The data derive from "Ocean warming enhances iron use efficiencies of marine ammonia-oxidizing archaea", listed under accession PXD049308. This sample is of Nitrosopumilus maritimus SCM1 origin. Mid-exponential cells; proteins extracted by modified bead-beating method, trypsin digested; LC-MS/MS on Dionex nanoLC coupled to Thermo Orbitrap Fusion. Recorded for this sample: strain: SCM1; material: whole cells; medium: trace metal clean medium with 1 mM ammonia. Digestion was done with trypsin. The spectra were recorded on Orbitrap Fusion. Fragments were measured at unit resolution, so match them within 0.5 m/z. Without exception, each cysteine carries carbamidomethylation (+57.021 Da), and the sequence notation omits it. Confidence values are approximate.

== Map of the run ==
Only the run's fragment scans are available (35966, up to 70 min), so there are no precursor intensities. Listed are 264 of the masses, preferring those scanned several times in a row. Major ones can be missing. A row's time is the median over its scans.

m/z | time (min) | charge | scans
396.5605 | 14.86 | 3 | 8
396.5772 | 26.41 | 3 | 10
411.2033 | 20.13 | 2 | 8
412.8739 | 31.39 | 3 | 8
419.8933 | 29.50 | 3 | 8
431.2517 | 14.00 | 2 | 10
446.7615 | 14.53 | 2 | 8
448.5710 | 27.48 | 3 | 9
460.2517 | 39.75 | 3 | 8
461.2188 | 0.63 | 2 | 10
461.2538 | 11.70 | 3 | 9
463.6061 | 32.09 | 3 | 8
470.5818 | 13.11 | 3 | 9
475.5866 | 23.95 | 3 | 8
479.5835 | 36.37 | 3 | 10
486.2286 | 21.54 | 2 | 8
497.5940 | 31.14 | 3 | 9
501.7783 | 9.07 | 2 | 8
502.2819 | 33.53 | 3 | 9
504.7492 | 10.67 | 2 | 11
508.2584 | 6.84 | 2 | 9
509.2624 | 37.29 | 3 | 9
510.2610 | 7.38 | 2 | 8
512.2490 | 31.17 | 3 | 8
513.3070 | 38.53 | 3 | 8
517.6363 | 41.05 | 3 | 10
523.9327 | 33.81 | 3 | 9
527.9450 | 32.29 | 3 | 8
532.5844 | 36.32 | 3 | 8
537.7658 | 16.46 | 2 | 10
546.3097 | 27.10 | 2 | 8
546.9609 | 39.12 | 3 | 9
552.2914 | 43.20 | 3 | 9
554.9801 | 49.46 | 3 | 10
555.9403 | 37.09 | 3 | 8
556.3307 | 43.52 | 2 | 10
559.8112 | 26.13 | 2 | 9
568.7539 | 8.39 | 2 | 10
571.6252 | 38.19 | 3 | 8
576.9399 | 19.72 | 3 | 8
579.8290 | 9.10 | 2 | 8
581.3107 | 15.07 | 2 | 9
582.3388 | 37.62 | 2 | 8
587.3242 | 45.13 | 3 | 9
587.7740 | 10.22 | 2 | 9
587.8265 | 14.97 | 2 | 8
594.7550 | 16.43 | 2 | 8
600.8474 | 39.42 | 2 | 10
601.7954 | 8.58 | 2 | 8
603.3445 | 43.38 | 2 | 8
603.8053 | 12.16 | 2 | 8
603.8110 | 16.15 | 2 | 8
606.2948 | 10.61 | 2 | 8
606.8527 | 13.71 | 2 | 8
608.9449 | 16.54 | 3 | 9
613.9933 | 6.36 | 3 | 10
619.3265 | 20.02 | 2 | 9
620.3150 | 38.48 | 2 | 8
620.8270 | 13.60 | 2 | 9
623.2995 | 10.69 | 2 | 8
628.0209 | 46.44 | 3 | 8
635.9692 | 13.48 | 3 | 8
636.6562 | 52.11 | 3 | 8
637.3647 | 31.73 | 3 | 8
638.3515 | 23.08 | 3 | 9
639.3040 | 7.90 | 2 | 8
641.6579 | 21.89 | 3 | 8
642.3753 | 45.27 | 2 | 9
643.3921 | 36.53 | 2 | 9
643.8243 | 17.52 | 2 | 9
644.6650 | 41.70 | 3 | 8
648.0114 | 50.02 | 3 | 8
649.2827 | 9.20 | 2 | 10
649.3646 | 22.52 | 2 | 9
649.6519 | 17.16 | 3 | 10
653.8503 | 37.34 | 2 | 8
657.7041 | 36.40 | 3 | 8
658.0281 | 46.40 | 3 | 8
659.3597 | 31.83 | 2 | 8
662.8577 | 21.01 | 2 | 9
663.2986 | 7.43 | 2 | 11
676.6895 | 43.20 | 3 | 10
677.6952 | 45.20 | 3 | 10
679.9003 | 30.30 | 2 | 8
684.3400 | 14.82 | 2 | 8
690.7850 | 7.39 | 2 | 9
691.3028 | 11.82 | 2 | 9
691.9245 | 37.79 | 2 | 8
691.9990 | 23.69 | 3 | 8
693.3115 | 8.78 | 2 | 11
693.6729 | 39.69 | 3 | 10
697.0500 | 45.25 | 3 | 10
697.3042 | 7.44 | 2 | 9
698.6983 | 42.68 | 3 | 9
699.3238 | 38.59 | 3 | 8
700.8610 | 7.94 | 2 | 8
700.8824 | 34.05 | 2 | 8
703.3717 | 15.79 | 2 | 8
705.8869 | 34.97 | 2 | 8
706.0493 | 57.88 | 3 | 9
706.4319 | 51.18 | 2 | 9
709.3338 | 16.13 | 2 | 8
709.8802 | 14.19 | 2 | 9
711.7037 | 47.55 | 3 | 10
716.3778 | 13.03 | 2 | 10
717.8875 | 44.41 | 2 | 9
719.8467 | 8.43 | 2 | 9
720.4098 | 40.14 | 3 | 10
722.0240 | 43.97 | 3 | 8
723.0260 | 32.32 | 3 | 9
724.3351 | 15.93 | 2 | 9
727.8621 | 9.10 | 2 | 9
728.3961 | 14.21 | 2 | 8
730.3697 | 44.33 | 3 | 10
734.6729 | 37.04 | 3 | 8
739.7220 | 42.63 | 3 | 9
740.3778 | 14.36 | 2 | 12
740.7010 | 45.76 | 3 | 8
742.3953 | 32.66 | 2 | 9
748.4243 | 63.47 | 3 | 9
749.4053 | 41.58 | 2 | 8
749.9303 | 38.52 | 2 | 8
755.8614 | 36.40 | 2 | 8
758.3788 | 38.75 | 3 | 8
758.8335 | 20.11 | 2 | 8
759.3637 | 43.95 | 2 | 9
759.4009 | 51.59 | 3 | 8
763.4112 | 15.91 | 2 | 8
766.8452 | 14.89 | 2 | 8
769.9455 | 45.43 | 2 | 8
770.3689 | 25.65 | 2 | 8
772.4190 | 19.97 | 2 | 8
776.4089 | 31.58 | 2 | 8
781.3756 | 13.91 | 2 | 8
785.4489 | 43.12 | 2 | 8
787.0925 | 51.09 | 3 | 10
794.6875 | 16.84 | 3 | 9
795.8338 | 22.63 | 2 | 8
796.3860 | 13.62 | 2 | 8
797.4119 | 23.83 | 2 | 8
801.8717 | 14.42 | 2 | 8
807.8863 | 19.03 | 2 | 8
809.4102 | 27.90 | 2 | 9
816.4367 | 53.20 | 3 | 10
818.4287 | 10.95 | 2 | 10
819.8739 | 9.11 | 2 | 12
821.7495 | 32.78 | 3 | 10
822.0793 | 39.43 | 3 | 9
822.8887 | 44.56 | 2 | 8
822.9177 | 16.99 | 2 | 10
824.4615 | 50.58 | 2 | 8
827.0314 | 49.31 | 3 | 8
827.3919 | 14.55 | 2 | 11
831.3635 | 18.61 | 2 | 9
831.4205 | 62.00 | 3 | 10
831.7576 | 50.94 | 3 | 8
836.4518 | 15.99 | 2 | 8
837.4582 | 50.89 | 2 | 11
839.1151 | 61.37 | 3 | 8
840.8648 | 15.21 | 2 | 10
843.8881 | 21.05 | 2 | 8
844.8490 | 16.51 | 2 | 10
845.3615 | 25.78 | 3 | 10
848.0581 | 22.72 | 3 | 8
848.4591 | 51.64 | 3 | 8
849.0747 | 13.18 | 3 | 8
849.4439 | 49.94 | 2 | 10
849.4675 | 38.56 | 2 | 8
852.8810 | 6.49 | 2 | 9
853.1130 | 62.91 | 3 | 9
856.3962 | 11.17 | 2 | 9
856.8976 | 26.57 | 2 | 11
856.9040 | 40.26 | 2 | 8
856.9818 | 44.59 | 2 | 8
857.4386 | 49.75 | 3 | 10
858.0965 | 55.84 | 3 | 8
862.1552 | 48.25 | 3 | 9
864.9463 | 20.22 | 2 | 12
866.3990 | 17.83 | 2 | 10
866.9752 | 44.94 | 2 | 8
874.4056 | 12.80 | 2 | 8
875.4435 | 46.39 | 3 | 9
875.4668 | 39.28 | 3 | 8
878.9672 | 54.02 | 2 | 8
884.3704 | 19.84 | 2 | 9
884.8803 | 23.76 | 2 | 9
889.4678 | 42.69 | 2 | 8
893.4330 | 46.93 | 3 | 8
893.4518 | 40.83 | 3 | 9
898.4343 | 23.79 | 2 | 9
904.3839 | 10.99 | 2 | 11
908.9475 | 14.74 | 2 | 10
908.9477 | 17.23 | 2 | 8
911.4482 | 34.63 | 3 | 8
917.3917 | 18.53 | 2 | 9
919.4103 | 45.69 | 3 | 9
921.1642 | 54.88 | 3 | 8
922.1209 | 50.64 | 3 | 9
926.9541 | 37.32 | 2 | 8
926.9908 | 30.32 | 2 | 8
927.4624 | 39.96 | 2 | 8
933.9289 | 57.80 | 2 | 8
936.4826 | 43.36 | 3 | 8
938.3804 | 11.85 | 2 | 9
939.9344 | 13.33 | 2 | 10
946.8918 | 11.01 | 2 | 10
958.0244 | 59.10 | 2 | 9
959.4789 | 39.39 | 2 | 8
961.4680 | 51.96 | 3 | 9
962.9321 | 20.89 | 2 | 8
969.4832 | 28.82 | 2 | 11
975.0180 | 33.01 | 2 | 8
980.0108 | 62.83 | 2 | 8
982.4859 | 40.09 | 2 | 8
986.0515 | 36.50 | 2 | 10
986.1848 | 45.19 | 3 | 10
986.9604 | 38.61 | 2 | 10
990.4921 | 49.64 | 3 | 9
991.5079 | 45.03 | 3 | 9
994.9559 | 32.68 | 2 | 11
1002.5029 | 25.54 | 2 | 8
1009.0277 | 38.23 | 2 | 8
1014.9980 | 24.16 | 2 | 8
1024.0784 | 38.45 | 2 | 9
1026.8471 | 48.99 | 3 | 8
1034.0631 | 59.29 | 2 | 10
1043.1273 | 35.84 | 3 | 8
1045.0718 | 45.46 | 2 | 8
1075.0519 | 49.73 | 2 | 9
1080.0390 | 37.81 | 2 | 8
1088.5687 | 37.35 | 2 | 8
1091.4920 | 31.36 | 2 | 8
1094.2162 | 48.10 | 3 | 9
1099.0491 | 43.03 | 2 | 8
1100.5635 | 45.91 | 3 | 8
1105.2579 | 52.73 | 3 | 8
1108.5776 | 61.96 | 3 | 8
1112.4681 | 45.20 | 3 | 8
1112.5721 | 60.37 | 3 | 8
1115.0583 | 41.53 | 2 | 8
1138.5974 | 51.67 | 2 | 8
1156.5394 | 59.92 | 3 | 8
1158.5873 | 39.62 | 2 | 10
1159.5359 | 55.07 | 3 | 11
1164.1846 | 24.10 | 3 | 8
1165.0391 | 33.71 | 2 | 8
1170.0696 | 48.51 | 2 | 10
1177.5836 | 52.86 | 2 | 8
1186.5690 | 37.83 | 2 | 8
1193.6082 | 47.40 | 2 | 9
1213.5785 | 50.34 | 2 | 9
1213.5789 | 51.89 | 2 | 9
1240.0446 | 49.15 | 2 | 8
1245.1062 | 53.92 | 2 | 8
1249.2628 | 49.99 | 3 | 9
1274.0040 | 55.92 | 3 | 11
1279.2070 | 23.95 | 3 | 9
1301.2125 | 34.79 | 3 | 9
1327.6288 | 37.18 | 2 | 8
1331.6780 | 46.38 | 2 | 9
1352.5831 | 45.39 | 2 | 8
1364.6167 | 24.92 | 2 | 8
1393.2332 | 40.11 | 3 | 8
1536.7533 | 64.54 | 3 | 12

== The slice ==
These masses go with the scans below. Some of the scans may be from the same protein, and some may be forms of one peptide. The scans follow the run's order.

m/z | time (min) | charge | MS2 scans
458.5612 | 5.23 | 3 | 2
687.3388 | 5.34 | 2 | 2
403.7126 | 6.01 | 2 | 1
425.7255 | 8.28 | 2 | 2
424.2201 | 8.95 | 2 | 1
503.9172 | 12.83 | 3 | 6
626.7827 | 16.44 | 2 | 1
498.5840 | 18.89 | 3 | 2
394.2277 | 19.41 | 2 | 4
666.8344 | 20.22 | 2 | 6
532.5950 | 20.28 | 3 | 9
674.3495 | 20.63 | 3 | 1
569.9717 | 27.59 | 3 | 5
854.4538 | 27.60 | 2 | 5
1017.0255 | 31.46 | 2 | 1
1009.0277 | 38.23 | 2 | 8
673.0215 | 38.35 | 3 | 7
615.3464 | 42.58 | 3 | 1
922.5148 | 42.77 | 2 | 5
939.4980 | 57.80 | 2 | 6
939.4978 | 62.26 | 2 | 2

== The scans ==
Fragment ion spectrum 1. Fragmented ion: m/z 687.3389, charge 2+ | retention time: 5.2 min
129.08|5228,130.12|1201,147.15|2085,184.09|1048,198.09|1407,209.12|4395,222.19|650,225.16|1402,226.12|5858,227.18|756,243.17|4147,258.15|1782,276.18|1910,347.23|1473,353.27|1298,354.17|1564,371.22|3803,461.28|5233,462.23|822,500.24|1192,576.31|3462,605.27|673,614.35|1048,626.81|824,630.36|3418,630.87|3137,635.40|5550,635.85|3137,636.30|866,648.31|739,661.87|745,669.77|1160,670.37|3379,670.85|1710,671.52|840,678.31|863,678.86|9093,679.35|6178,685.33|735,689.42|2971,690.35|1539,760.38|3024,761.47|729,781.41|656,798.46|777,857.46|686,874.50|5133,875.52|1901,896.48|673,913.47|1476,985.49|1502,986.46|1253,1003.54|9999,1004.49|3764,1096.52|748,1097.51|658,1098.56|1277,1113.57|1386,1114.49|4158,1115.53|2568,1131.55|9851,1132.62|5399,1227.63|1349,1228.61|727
Peptide: NKQENALDNAEK (confident, 99%)
Source protein: Large ribosomal subunit protein uL3 (rpl3, A9A5J4)
Ion assignments: y9 = 1003.54, y10 = 1131.55, b2-NH3 = 226.12, y10 13C = 1132.62, y4 = 461.28, y1-H2O = 129.08, y8 = 874.50, b2 = 243.17, b3 = 371.22, y9 13C = 1004.49, y5 = 576.31, y11++ = 630.36, y7 = 760.38, y6 = 689.42, y1 = 147.15, y2 = 276.18, y8 13C = 875.52, y2-H2O = 258.15, b3-NH3 = 354.17, y6 13C = 690.35, y9-H2O = 985.49, b8 = 913.47, y3 = 347.23, b2-H2O = 225.16, y10-H2O = 1113.57, b11 = 1227.63, b3-H2O = 353.27, b10 = 1098.56, b4 = 500.24, b5 = 614.35, p-H2O++ = 678.31, y4 13C = 462.23, b7 = 798.46, b6 = 685.33, y7 13C = 761.47, b11 13C = 1228.61, y8-NH3 = 857.46, b8-NH3 = 896.48, b11-H2O++ = 605.27, b7-NH3 = 781.41

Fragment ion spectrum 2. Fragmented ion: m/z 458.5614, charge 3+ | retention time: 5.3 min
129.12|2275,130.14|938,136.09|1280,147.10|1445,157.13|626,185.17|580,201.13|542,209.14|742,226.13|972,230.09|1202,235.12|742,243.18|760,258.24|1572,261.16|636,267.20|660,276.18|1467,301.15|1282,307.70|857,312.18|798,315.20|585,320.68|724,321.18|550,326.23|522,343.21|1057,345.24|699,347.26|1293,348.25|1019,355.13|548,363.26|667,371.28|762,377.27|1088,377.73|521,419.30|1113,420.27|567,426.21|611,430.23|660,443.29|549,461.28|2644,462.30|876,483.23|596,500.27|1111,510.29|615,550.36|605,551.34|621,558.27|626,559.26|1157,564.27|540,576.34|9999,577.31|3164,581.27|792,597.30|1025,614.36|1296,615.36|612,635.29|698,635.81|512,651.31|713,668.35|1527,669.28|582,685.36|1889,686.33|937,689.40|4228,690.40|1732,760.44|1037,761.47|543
Same neutral mass as scan 1, at another charge and at about the same time. Recurring here: that scan's b6, y1, y2, y3, y4, y5, y6 and y7.
Peptide: NKQENALDNAEK (confident, 99%)
Source protein: Large ribosomal subunit protein uL3 (rpl3, A9A5J4)
Ion assignments: y5 = 576.34, y6 = 689.40, y5 13C = 577.31, y4 = 461.28, y1-H2O = 129.12, b6 = 685.36, y6 13C = 690.40, y2-H2O = 258.24, b6-NH3 = 668.35, y2 = 276.18, y1 = 147.10, b5 or b11++ = 614.36, y3 = 347.26, y5-NH3 = 559.26, b4 = 500.27, a3 or b6++ = 343.21, y7 = 760.44, b5-NH3 = 597.30, b2-NH3 = 226.13, b6 13C = 686.33, y4 13C = 462.30, b5++ = 307.70, b3 = 371.28, b2 = 243.18, y6++ = 345.24, y5-H2O = 558.27, b4-NH3 = 483.23, b6-NH3 13C = 669.28, y4-H2O = 443.29, y7 13C = 761.47

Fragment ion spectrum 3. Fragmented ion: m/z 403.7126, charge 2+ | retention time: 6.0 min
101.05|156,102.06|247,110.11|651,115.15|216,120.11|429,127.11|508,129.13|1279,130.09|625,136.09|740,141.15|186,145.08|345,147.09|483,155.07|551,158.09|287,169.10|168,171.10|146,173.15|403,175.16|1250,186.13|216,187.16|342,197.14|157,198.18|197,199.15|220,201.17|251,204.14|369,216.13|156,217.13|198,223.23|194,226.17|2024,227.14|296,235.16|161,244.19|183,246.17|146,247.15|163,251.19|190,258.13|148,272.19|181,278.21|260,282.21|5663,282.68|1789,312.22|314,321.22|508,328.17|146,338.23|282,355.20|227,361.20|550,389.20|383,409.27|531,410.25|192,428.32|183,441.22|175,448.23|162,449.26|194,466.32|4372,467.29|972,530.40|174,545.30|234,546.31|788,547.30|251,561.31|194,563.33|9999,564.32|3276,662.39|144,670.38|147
Peptide: GSVPGAYR (confident, 99%)
Source protein: Large ribosomal subunit protein uL3 (rpl3, A9A5J4)
Ion assignments: y5 = 563.33, y5++ = 282.21, y4 = 466.32, y5 13C = 564.32, b3-H2O = 226.17, y1 = 175.16, y4 13C = 467.29, y5-NH3 = 546.31, Y immonium = 136.09, y3 = 409.27, b2-H2O = 127.11, y2-NH3 = 321.22, b2 = 145.08, y1-NH3 = 158.09, y2 = 338.23, y5-NH3 13C = 547.30, y5-H2O = 545.30, y3 13C = 410.25

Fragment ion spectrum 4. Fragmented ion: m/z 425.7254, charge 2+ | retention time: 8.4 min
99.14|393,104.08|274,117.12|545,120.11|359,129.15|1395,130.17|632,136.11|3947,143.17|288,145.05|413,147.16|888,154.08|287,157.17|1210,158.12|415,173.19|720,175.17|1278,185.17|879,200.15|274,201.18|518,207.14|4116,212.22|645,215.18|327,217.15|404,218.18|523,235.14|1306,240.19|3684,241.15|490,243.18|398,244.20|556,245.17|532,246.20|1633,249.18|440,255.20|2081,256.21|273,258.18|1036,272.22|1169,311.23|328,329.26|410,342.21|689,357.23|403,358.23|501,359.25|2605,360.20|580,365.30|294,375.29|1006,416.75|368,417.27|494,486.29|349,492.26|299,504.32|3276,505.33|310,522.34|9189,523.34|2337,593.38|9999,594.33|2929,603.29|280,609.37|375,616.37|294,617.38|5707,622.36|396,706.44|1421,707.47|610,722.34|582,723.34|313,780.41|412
Peptide: GSLAYSPR (confident, 99%)
Source protein: Large ribosomal subunit protein uL3 (rpl3, A9A5J4)
Ion assignments: y5 = 593.38, y4 = 522.34, Y immonium = 136.11, b3-H2O = 240.19, y5 13C = 594.33, y3 = 359.25, y4 13C = 523.34, y2-NH3 = 255.20, y6 = 706.44, y1 = 175.17, y1-H2O = 157.17, y2 = 272.22, b3 = 258.18, y3-NH3 = 342.21, y6 13C = 707.47, y3 13C = 360.20, a2 = 117.12, b2 = 145.05, b4 = 329.26, b4-H2O = 311.23, b5 = 492.26

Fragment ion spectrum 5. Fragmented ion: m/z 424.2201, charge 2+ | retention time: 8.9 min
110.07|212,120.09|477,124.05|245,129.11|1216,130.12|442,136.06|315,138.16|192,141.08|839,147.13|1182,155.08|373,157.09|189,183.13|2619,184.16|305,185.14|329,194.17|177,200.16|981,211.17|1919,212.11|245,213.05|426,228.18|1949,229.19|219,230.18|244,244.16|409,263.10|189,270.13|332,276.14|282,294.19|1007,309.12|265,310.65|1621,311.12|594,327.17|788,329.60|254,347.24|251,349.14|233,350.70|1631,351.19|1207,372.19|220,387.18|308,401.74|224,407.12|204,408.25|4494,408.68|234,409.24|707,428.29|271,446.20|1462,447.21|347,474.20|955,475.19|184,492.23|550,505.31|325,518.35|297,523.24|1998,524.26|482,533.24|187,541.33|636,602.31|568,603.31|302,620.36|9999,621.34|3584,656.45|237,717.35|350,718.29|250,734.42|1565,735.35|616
Peptide: INPDGGFK (confident, 99%)
Source protein: Large ribosomal subunit protein uL3 (rpl3, A9A5J4)
Ion assignments: y6 = 620.36, y4 = 408.25, y6 13C = 621.34, y5 = 523.24, b2 = 228.18, b2-NH3 = 211.17, y6++ = 310.65, y7 = 734.42, y1-H2O = 129.11, y3 = 351.19, y1 = 147.13, y2 = 294.19, a2 = 200.16, y7 13C = 735.35, y6-H2O = 602.31, y5 13C = 524.26, F immonium = 120.09, y7-NH3 = 717.35, y5-H2O = 505.31

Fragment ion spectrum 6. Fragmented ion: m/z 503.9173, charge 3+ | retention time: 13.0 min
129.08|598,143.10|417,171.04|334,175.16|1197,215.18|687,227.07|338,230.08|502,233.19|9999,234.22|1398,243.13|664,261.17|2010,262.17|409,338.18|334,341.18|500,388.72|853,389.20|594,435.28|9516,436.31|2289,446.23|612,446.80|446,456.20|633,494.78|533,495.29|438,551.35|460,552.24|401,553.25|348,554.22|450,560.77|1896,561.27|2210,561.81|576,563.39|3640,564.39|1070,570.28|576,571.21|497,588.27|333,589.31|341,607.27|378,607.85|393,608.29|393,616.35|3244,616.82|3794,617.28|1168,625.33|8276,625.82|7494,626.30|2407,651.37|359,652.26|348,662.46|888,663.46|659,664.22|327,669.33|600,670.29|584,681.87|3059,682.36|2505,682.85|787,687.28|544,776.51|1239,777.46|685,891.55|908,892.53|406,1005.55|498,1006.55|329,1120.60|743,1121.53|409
Peptide: FLEDNDNVKPYR (fairly confident, 90%); IM[+15.9949]IMGNTDDDKLK (doubtful, 5%)
More than one peptide fits the precursor and some of the fragments.
Source protein: Glycosyl transferase family 2 (Nmar_0165, A9A1U0)
Ion assignments, assuming the first: a2 = 233.19, y3 = 435.28, y10++ = 625.33, y4 = 563.39, y10-H2O++ = 616.35, y11++ = 681.87, y3 13C = 436.31, y9++ = 561.27, b2 = 261.17, y6 = 776.51, y1 = 175.16, y4 13C = 564.39, y7 = 891.55, y5 = 662.46, y6++ = 388.72, y9 = 1120.60, y6 13C = 777.46, b2-H2O = 243.13, y7++ = 446.23, y8 = 1005.55, y9 13C = 1121.53, y7 13C = 892.53, y2 = 338.18, y8 13C = 1006.55

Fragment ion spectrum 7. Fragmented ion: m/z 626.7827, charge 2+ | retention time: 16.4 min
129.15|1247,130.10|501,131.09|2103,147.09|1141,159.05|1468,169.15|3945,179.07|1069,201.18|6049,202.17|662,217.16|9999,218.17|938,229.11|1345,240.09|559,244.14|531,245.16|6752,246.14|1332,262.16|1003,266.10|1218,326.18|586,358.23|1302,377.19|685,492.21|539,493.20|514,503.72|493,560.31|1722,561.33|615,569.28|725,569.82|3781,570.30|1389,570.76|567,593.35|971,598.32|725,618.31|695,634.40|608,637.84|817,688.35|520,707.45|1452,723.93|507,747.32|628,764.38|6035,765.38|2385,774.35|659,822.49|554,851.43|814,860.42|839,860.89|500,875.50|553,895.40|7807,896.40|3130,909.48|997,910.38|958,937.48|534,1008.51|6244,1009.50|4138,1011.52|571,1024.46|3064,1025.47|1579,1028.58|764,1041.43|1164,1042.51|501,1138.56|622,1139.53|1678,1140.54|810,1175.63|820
Peptide: IMIMGNTDDDK (confident, 99%)
Source protein: Large ribosomal subunit protein uL3 (rpl3, A9A5J4)
Ion assignments: a2 = 217.16, y8 = 895.40, b2 = 245.16, y9 = 1008.51, y7 = 764.38, y9 13C = 1009.50, y8 13C = 896.40, y7 13C = 765.38, y10 = 1139.53, y6 = 707.45, y10++ = 570.30, b3 = 358.23, y1-H2O = 129.15, y1 = 147.09, y2 = 262.16, y5 = 593.35, y10 13C = 1140.54, y3 = 377.19, y7-NH3 = 747.32, y4 = 492.21, y2-H2O = 244.14

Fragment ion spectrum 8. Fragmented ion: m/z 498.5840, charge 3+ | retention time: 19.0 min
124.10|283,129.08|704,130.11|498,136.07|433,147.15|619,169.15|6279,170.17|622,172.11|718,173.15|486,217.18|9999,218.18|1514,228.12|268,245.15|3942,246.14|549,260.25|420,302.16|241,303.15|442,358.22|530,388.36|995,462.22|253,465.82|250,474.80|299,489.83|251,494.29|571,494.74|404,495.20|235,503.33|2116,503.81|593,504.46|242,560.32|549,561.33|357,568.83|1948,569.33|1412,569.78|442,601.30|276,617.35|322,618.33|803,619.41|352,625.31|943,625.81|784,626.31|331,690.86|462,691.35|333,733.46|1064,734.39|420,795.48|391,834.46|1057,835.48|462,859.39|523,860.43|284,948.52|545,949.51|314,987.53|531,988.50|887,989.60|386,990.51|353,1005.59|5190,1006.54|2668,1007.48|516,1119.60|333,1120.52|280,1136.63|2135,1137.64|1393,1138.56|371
Relative to scan 7, this peptide measures about 241.18 Da heavier. Shared peaks include that scan's b2, b3 and y1. Moved by the same mass: that scan's y2 to 503.33 (y4 here), y4 to 733.46 (y6 here), y5 to 834.46 (y7 here), y6 to 948.52 (y8 here), y7 to 1005.59 (y9 here).
Peptide: IMIMGNTDDDKLK (confident, 99%)
Source protein: Large ribosomal subunit protein uL3 (rpl3, A9A5J4)
Ion assignments: a2 = 217.18, y9 = 1005.59, b2 = 245.15, y9 13C = 1006.54, y10 = 1136.63, y4 = 503.33, y10++ = 568.83, y10 13C = 1137.64, y6 = 733.46, y7 = 834.46, y3 = 388.36, y11++ = 625.31, y9-NH3 = 988.50, y1 = 147.15, y8 = 948.52, y9-H2O = 987.53, b3 = 358.22, b8-NH3 = 859.39, y7 13C = 835.48, y12++ = 690.86, y6 13C = 734.39, y2 = 260.25, y9-NH3 13C = 989.60, y8 13C = 949.51, y8++ = 474.80, b8-NH3 13C = 860.43

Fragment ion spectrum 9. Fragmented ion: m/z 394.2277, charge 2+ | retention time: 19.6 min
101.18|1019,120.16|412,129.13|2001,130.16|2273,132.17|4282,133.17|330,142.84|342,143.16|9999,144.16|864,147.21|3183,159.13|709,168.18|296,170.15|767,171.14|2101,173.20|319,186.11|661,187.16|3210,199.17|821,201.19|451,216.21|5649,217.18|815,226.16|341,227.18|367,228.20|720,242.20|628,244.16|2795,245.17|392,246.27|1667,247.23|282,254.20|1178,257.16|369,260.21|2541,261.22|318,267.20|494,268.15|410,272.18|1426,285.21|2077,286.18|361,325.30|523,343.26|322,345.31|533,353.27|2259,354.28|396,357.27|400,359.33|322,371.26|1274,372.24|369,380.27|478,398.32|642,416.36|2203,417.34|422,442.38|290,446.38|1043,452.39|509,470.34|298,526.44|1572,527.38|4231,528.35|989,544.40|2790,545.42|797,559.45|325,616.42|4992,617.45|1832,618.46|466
Peptide: GWQGVLK (confident, 99%)
Source protein: Large ribosomal subunit protein uL3 (rpl3, A9A5J4)
Ion assignments: a2 = 216.21, y5-NH3 = 527.38, y1 = 147.21, b2 = 244.16, y5 = 544.40, y2 = 260.21, y1-NH3 = 130.16, y4 = 416.36, y1-H2O = 129.13, y5-H2O = 526.44, y5 13C = 545.42, W immonium = 159.13, y2-H2O = 242.20, y4 13C = 417.34, b3 = 372.24, b2-H2O = 226.16, y3 = 359.33

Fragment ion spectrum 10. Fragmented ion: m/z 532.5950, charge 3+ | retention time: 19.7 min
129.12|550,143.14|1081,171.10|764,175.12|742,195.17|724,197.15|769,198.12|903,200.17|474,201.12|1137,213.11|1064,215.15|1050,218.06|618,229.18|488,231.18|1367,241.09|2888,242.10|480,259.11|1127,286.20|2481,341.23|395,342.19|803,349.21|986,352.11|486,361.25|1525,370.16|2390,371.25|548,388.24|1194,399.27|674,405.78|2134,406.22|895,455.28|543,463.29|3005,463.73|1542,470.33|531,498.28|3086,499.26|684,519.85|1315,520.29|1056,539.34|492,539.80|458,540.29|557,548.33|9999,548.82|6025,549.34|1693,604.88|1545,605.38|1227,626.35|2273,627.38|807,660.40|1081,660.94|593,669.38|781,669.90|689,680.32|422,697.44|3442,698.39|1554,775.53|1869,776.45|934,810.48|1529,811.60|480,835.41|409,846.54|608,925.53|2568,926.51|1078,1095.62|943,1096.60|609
Peptide: EEEIGLDLAQHGER (confident, 99%)
Source protein: Ammonium transporter (Nmar_1698, A9A2R7)
Ion assignments: y10++ = 548.33, y6 = 697.44, y4 = 498.28, y8++ = 463.29, b2-H2O = 241.09, y8 = 925.53, y2-H2O = 286.20, b3-H2O = 370.16, y5 = 626.35, y7++ = 405.78, y6 13C = 698.39, y11++ = 604.88, y7 = 810.48, y3 = 361.25, a2 = 231.18, y9++ = 519.85, b3 = 388.24, b2 = 259.11, y12-H2O++ = 660.40, y8 13C = 926.51, y6++ = 349.21, y10 = 1095.62, y5 13C = 627.38, y12++ = 669.38, y1 = 175.12, y4 13C = 499.26, y10 13C = 1096.60, b5-H2O = 540.29, b3-H2O 13C = 371.25, y10-H2O++ = 539.34, y7 13C = 811.60, y6-NH3 = 680.32

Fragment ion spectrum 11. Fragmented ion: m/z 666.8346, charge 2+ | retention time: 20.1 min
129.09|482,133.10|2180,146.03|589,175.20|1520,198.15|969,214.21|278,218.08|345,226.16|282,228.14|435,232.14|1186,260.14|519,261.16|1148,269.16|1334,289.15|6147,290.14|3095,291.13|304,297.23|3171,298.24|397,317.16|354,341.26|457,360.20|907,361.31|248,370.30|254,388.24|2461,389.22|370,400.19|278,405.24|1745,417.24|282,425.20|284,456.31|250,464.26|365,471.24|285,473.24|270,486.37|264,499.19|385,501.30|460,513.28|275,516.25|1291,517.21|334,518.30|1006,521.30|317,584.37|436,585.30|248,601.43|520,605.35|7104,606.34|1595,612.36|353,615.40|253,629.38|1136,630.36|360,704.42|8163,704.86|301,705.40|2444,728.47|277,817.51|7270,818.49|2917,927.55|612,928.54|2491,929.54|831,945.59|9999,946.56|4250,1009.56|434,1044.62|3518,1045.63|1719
Peptide: AGCVQIVSIDDR (confident, 99%)
Source protein: Large ribosomal subunit protein uL3 (rpl3, A9A5J4)
Ion assignments: y8 = 945.59, y6 = 704.42, y7 = 817.51, y5 = 605.35, b3 = 289.15, y8 13C = 946.56, y9 = 1044.62, y7 13C = 818.49, b9 = 928.54, b4 = 388.24, y3 = 405.24, y9 13C = 1045.63, y5 13C = 606.34, y1 = 175.20, b5 = 516.25, a3 = 261.16, b6 = 629.38, y4 = 518.30, a4 = 360.20, b9 13C = 929.54, y8-H2O = 927.55, a6 = 601.43, b2 = 129.09, y4-NH3 = 501.30, b5-NH3 = 499.19, b4 13C = 389.22, b6 13C = 630.36, b6-NH3 = 612.36, b5 13C = 517.21, b7 = 728.47, b4-H2O = 370.30

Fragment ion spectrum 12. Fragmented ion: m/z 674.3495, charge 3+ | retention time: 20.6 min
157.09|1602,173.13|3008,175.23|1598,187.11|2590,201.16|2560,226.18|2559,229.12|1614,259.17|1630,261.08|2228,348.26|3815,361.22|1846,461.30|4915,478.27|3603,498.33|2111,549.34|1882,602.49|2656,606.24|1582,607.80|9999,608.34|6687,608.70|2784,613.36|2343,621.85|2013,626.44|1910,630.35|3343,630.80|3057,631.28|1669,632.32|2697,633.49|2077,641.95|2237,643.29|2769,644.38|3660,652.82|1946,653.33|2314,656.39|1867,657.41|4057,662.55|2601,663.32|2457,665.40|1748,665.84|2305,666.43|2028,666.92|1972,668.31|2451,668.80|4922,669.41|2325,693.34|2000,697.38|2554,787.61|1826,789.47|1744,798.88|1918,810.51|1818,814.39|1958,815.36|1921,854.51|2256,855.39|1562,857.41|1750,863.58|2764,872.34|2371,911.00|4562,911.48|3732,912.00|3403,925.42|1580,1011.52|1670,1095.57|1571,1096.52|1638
Against scan 10, the neutral mass is about 425.26 Da heavier. Recurring here: that scan's y1, y3, y4, y5, y6, y7, y8 and y10.
Peptide: VTPKEEEIGLDLAQHGER (confident, 99%)
Source protein: Ammonium transporter (Nmar_1698, A9A2R7)
Ion assignments: y16+++ = 607.80, y16++ = 911.00, a2 = 173.13, b2 = 201.16, y6 = 697.38, y4 = 498.33, b6-H2O = 666.43, y14++ = 798.88, y5 = 626.44, a6 = 656.39, y3 = 361.22, y7 = 810.51, b10 = 1096.52, y1-H2O = 157.09, y1 = 175.23, b11++ = 606.24, y8 = 925.42, y10 = 1095.57

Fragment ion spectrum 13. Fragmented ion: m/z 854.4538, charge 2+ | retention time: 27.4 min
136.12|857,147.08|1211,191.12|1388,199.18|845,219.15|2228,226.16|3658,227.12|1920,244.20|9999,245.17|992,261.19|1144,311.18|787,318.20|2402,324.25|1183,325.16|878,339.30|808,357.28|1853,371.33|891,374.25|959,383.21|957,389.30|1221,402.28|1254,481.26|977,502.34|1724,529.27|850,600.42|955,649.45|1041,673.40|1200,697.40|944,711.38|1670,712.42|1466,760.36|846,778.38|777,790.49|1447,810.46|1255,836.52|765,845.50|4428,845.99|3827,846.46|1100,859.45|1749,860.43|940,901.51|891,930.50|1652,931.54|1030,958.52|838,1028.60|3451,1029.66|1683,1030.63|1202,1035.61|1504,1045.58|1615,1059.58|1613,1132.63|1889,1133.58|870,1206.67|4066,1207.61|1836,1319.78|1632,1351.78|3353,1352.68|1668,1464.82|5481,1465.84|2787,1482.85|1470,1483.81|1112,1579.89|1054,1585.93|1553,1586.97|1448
Peptide: KPYIFEASVSGGDIPK (confident, 99%)
Source protein: Large ribosomal subunit protein uL3 (rpl3, A9A5J4)
Ion assignments: y2 = 244.20, b14 = 1464.82, p-H2O++ = 845.50, y12 = 1206.67, b2 = 226.16, b13 = 1351.78, b14 13C = 1465.84, y3 = 357.28, y12 13C = 1207.61, y9 = 859.45, b4 = 502.34, b13 13C = 1352.68, y10 = 930.50, y13 = 1319.78, y11 = 1059.58, b9 = 1035.61, y14 = 1482.85, y15++ = 790.49, b3 = 389.30, y1 = 147.08, y7 = 673.40, y14 13C = 1483.81, y15 = 1579.89, b5 = 649.45, y10 13C = 931.54, y9 13C = 860.43, b3-H2O = 371.33, Y immonium = 136.12, y5 = 529.27, b6-H2O = 760.36, y3-H2O = 339.30, b6 = 778.38

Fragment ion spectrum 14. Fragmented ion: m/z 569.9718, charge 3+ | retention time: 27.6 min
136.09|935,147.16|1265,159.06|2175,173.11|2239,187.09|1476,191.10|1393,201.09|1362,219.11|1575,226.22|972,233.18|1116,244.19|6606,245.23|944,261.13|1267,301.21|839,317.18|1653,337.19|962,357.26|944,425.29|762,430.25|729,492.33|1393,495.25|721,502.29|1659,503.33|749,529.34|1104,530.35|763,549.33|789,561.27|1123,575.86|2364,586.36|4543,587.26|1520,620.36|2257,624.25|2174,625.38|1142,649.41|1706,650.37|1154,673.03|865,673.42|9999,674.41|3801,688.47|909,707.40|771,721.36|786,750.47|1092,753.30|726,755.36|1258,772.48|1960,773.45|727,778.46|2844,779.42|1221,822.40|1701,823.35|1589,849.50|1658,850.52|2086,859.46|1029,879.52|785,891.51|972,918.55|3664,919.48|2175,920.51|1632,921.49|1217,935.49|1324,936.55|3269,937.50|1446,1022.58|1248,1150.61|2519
The same neutral mass as scan 13, at another charge and at about the same time. Recurring here: that scan's b5, b6, y1, y2, y3, y5, y7 and y9.
Peptide: KPYIFEASVSGGDIPK (confident, 99%)
Source protein: Large ribosomal subunit protein uL3 (rpl3, A9A5J4)
Ion assignments: y7 = 673.42, y2 = 244.19, y6 = 586.36, y7 13C = 674.41, b8-H2O = 918.55, b8 = 936.55, b6 = 778.46, b8-H2O 13C = 919.48, y8 = 772.48, b5 = 649.41, b4 = 502.29, b7 = 849.50, y6 13C = 587.26, b8 13C = 937.50, y1 = 147.16, b6 13C = 779.42, y5 = 529.34, a6 = 750.47, y9 = 859.46, b2 = 226.22, y7++ = 337.19, y3 = 357.26, Y immonium = 136.09, b7++ = 425.29, b4 13C = 503.33, y9++ = 430.25, y8 13C = 773.45

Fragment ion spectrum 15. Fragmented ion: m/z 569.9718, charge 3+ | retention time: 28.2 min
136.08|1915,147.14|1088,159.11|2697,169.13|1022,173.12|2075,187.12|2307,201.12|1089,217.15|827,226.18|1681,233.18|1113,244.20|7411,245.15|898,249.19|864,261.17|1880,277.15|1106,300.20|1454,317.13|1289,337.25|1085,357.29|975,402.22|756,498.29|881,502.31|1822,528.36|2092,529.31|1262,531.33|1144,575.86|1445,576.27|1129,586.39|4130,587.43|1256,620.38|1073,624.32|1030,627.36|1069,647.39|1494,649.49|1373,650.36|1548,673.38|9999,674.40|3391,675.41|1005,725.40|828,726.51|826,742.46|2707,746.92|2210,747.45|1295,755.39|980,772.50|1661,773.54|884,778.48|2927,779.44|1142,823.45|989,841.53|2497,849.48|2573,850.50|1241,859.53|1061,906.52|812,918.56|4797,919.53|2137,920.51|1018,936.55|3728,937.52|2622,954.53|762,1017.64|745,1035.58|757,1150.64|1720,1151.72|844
Same precursor as scan 14. The peaks in common include that scan's y2, y3, y5, y6, y7, y7++, y8 and y9.
Peptide: KPYIFEASVSGGDIPK (confident, 99%)
Source protein: Large ribosomal subunit protein uL3 (rpl3, A9A5J4)
Ion assignments: y7 = 673.38, y2 = 244.20, b8-H2O = 918.56, y6 = 586.39, b8 = 936.55, y7 13C = 674.40, b6 = 778.48, b8 13C = 937.52, b7 = 849.48, b8-H2O 13C = 919.53, Y immonium = 136.08, b4 = 502.31, b2 = 226.18, y8 = 772.50, b5 = 649.49, y5 = 529.31, y6 13C = 587.43, b7 13C = 850.50, b6 13C = 779.44, y1 = 147.14, y7++ = 337.25, y9 = 859.53, y8-NH3 = 755.39, y3 = 357.29, y8 13C = 773.54, b9 = 1035.58, b9-H2O = 1017.64

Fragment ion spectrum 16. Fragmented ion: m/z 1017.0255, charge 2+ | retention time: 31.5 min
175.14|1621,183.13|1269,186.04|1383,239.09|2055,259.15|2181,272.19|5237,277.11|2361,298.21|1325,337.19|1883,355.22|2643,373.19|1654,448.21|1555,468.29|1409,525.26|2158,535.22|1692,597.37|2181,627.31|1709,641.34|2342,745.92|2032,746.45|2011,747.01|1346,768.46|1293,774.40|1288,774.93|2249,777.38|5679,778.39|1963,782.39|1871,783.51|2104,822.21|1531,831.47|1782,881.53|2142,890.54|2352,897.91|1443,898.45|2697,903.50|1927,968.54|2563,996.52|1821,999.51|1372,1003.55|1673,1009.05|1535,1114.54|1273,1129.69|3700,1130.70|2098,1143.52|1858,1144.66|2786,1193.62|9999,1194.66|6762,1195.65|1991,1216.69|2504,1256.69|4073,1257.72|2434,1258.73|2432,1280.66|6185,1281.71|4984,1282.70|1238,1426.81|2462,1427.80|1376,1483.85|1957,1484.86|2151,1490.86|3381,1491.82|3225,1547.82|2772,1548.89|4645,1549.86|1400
Peptide: EVGSLGPISPQSVM[+15.9949]YTVPR (confident, 99%)
Source protein: Large ribosomal subunit protein uL3 (rpl3, A9A5J4)
Ion assignments: y10 = 1193.62, y10 13C = 1194.66, y11 = 1280.66, y2 = 272.19, y11 13C = 1281.71, y13 = 1490.86, y13 13C = 1491.82, y14 = 1547.82, b4-H2O = 355.22, y8 = 968.54, y10++ = 597.37, b6-H2O = 525.26, y7 = 881.53, y13++ = 745.92, y6 = 782.39, b4 = 373.19, y1 = 175.14, b5-H2O = 468.29, y14++ = 774.40

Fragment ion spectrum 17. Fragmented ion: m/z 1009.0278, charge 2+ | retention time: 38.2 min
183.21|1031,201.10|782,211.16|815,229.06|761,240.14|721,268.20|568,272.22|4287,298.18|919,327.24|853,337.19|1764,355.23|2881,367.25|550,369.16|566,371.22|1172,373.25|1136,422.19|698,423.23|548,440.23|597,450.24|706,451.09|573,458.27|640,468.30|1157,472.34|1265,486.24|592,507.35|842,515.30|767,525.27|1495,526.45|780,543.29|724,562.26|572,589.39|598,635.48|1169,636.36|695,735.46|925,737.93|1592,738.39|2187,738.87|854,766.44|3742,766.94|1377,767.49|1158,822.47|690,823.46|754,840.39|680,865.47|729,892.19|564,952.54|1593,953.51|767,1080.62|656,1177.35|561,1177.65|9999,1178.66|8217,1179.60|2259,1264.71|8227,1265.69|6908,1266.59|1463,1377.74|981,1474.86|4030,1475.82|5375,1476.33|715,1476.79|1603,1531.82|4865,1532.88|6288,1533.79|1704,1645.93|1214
Compared with scan 16, the neutral mass is about 16.00 Da lighter. Recurring here: that scan's b4 and y2. Moved by the same mass, divided by the ion's charge: scan 16's y6 to 766.44, y7 to 865.47, y8 to 952.54, y10 to 1177.65, y10++ to 589.39.
Peptide: EVGSLGPISPQSVMYTVPR (confident, 99%)
Source protein: Large ribosomal subunit protein uL3 (rpl3, A9A5J4)
Ion assignments: y10 = 1177.65, y11 = 1264.71, y10 13C = 1178.66, y11 13C = 1265.69, y14 = 1531.82, y2 = 272.22, y13 = 1474.86, y6 = 766.44, b4-H2O = 355.23, y8 = 952.54, y13++ = 737.93, b6-H2O = 525.27, y4 = 472.34, y3 = 371.22, y5 = 635.48, b5-H2O = 468.30, b4 = 373.25, y12 = 1377.74, b8-H2O = 735.46, b2-H2O = 211.16, a2 = 201.10, y8 13C = 953.51, a6 = 515.30, b2 = 229.06, y7 = 865.47, b6 = 543.29, b9-H2O = 822.47, b9 = 840.39, y9 = 1080.62, a5 = 458.27, y10++ = 589.39, b5 = 486.24, b3-H2O = 268.20

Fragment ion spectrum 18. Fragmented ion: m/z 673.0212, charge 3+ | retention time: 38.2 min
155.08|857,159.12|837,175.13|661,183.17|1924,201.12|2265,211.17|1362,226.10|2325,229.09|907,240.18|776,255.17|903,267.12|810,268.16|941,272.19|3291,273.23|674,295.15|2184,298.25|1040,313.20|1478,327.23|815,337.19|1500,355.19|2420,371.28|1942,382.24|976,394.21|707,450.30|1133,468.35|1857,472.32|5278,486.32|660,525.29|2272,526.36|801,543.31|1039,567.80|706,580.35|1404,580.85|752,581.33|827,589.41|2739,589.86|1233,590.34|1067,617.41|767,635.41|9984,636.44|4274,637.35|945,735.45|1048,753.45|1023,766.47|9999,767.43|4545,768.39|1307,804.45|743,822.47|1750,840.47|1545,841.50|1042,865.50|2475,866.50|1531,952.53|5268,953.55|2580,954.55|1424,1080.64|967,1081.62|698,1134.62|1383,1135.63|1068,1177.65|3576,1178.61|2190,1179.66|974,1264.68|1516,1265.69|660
The same neutral mass as scan 17, at another charge and at about the same time. Recurring here: that scan's y5, y6, y7, y8, y9, y10, y10++ and y11.
Peptide: EVGSLGPISPQSVMYTVPR (confident, 99%)
Source protein: Large ribosomal subunit protein uL3 (rpl3, A9A5J4)
Ion assignments: y6 = 766.47, y5 = 635.41, y4 = 472.32, y8 = 952.53, y6 13C = 767.43, y5 13C = 636.44, y10 = 1177.65, y2 = 272.19, y10++ = 589.41, y8 13C = 953.55, y7 = 865.50, b4-H2O = 355.19, b6-H2O = 525.29, a2 = 201.12, y10 13C = 1178.61, y3 = 371.28, b9-H2O = 822.47, b9 = 840.47, y11 = 1264.68, y10-H2O++ = 580.35, b12-H2O = 1134.62, b2-H2O = 211.17, b12-H2O 13C = 1135.63, b8-H2O = 735.45, b9 13C = 841.50, b6 = 543.31, b8 = 753.45, y9 = 1080.64, b3-H2O = 268.16, b2 = 229.09, y2-NH3 = 255.17, b6-H2O 13C = 526.36, b12-H2O++ = 567.80, y9 13C = 1081.62, y1 = 175.13, b5 = 486.32, y11 13C = 1265.69

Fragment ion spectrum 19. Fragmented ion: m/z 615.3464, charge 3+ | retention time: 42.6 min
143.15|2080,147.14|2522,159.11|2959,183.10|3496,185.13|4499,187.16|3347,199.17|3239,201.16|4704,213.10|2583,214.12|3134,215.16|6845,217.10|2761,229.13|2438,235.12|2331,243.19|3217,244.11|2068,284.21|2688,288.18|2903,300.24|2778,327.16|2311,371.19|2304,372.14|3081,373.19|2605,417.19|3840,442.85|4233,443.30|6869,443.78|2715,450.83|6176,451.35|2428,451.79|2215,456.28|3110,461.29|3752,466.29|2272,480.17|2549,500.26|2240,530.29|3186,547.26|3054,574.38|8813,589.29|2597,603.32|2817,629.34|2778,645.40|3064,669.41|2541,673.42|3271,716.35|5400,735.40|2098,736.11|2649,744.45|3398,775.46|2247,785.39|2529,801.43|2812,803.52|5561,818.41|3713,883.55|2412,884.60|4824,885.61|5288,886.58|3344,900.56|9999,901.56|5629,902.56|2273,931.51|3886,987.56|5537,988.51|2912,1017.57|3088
Peptide: EIFAIVAISPSAAGLEQK (confident, 99%)
Source protein: Large ribosomal subunit protein uL3 (rpl3, A9A5J4)
Ion assignments: y9 = 900.56, y5 or b5 = 574.38, b4-H2O = 443.30, a2 = 215.16, y9++ = 450.83, y9 13C = 901.56, y8 = 803.52, y10 = 987.56, y7 = 716.35, b4 = 461.29, b7 = 744.45, b6 = 673.42, b2 = 243.19, y6 = 645.40, y10 13C = 988.51, y16++ = 801.43, b16++ or y8-H2O = 785.39, y1 = 147.14, y9-NH3 = 883.55, y4-NH3 = 500.26

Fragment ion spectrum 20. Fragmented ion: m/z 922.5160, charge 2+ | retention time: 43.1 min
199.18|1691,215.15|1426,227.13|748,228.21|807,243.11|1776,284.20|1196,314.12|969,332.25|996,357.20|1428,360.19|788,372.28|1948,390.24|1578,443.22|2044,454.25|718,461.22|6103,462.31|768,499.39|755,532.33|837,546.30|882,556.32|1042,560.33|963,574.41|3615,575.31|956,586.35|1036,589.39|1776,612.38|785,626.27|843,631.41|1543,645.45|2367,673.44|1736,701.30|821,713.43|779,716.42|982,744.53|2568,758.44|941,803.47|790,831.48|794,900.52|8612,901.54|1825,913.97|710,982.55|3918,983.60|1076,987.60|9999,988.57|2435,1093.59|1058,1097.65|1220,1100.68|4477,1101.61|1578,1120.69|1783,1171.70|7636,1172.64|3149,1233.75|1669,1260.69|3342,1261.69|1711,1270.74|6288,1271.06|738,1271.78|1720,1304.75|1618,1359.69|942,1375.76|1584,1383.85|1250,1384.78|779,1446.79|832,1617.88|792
The same neutral mass as scan 19, at another charge. Recurring here: that scan's b4, b6, b7, y6, y7, y8, y9 and y10.
Peptide: EIFAIVAISPSAAGLEQK (confident, 99%)
Source protein: Large ribosomal subunit protein uL3 (rpl3, A9A5J4)
Ion assignments: y10 = 987.60, y9 = 900.52, y12 = 1171.70, y13 = 1270.74, b4 = 461.22, y11 = 1100.68, y5 or b5 = 574.41, y12 13C = 1172.64, b7 = 744.53, y10 13C = 988.57, y6 = 645.45, b4-H2O = 443.22, b3-H2O = 372.28, y9 13C = 901.54, b2 = 243.11, b6 = 673.44, b3 = 390.24, y11 13C = 1101.61, a2 = 215.15, y14 = 1383.85, b5-H2O or y5-H2O = 556.32, y12++ = 586.35, y7 = 716.42, a5 = 546.30, y8 = 803.47, y14 13C = 1384.78, b4 13C = 462.31, y4-H2O = 499.39

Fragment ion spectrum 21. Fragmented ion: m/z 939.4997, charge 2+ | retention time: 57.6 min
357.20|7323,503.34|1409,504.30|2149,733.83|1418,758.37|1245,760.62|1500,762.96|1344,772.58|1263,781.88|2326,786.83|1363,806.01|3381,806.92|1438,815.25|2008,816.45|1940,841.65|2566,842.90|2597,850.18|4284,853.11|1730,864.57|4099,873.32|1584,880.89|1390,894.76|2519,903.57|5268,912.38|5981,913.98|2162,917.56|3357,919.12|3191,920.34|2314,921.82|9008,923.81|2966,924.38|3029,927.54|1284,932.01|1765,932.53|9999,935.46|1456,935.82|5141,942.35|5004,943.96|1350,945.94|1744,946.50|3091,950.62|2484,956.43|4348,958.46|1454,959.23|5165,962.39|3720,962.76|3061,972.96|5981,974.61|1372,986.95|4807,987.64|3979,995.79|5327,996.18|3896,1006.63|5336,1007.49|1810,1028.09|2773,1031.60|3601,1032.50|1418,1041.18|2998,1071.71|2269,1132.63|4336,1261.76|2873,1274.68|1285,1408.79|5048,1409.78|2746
Peptide: IDQIFETGASVDVAAITK (fairly confident, 90%)
Source protein: Large ribosomal subunit protein uL3 (rpl3, A9A5J4)
Ion assignments: b3 = 357.20, y9 = 903.57, y14 = 1408.79, y12 = 1132.63, y11 = 1031.60, y13 = 1261.76, y14 13C = 1409.78, b9-NH3 = 958.46, y11 13C = 1032.50, y5 = 503.34, y10 = 974.61

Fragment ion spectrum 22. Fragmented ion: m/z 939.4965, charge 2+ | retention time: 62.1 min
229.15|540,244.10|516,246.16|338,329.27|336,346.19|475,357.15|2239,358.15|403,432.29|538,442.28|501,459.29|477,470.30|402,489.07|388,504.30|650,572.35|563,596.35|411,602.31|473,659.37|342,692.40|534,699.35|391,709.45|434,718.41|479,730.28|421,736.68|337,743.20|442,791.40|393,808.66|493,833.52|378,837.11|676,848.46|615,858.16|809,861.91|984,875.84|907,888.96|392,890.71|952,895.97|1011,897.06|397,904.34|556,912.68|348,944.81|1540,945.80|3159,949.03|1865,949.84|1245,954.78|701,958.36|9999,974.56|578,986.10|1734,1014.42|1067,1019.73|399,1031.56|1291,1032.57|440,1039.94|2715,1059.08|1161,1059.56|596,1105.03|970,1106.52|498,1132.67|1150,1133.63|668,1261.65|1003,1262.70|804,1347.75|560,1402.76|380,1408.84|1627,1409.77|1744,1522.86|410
Same precursor as scan 21, but 5 min later. Recurring here: scan 21's b3, y10, y11, y12, y13 and y14.
Peptide: IDQIFETGASVDVAAITK (confident, 99%)
Source protein: Large ribosomal subunit protein uL3 (rpl3, A9A5J4)
Ion assignments: b9-NH3 = 958.36, b3 = 357.15, y14 13C = 1409.77, y14 = 1408.84, y11 = 1031.56, y12 = 1132.67, y13 = 1261.65, y13 13C = 1262.70, y10 = 974.56, a13 = 1347.75, b8 = 904.34, b2 = 229.15, y4 = 432.29, a4 = 442.28, a6 = 718.41, y6 = 602.31, y11 13C = 1032.57, b3 13C = 358.15, b4 = 470.30, y7-H2O = 699.35, a3 = 329.27

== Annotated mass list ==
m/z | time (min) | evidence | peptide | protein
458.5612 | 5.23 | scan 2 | NKQENALDNAEK | rpl3
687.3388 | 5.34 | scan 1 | NKQENALDNAEK | rpl3
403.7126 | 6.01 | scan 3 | GSVPGAYR | rpl3
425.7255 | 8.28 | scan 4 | GSLAYSPR | rpl3
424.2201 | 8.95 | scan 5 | INPDGGFK | rpl3
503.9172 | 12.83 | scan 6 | FLEDNDNVKPYR | Glycosyl transferase family 2 (A9A1U0)
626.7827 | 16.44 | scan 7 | IMIMGNTDDDK | rpl3
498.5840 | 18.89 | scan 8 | IMIMGNTDDDKLK | rpl3
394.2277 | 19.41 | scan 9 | GWQGVLK | rpl3
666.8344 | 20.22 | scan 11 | AGCVQIVSIDDR | rpl3
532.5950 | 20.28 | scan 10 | EEEIGLDLAQHGER | Ammonium transporter (A9A2R7)
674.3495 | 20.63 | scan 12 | VTPKEEEIGLDLAQHGER | Ammonium transporter (A9A2R7)
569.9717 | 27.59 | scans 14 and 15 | KPYIFEASVSGGDIPK | rpl3
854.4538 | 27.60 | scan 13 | KPYIFEASVSGGDIPK | rpl3
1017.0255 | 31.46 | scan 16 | EVGSLGPISPQSVM[+15.9949]YTVPR | rpl3
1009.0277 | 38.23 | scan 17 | EVGSLGPISPQSVMYTVPR | rpl3
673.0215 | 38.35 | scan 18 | EVGSLGPISPQSVMYTVPR | rpl3
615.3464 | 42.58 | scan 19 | EIFAIVAISPSAAGLEQK | rpl3
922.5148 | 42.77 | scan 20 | EIFAIVAISPSAAGLEQK | rpl3
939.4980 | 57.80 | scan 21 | IDQIFETGASVDVAAITK | rpl3
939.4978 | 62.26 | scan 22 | IDQIFETGASVDVAAITK | rpl3

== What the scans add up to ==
- Scans 1, 2, 3, 4, 5, 7, 8, 9, 11, 13, 14, 15, 16, 17, 18, 19, 20, 21 and 22: 12 peptides of Large ribosomal subunit protein uL3 (rpl3, A9A5J4). These scans cover residues 12-19, 50-61, 121-132, 139-172, 187-204, 207-213, 230-248, 264-284 and 298-305 of its 331 residues.
- Scans 10 and 12: 2 peptides of Ammonium transporter (Nmar_1698, A9A2R7). These scans cover residues 499-516 of its 521 residues.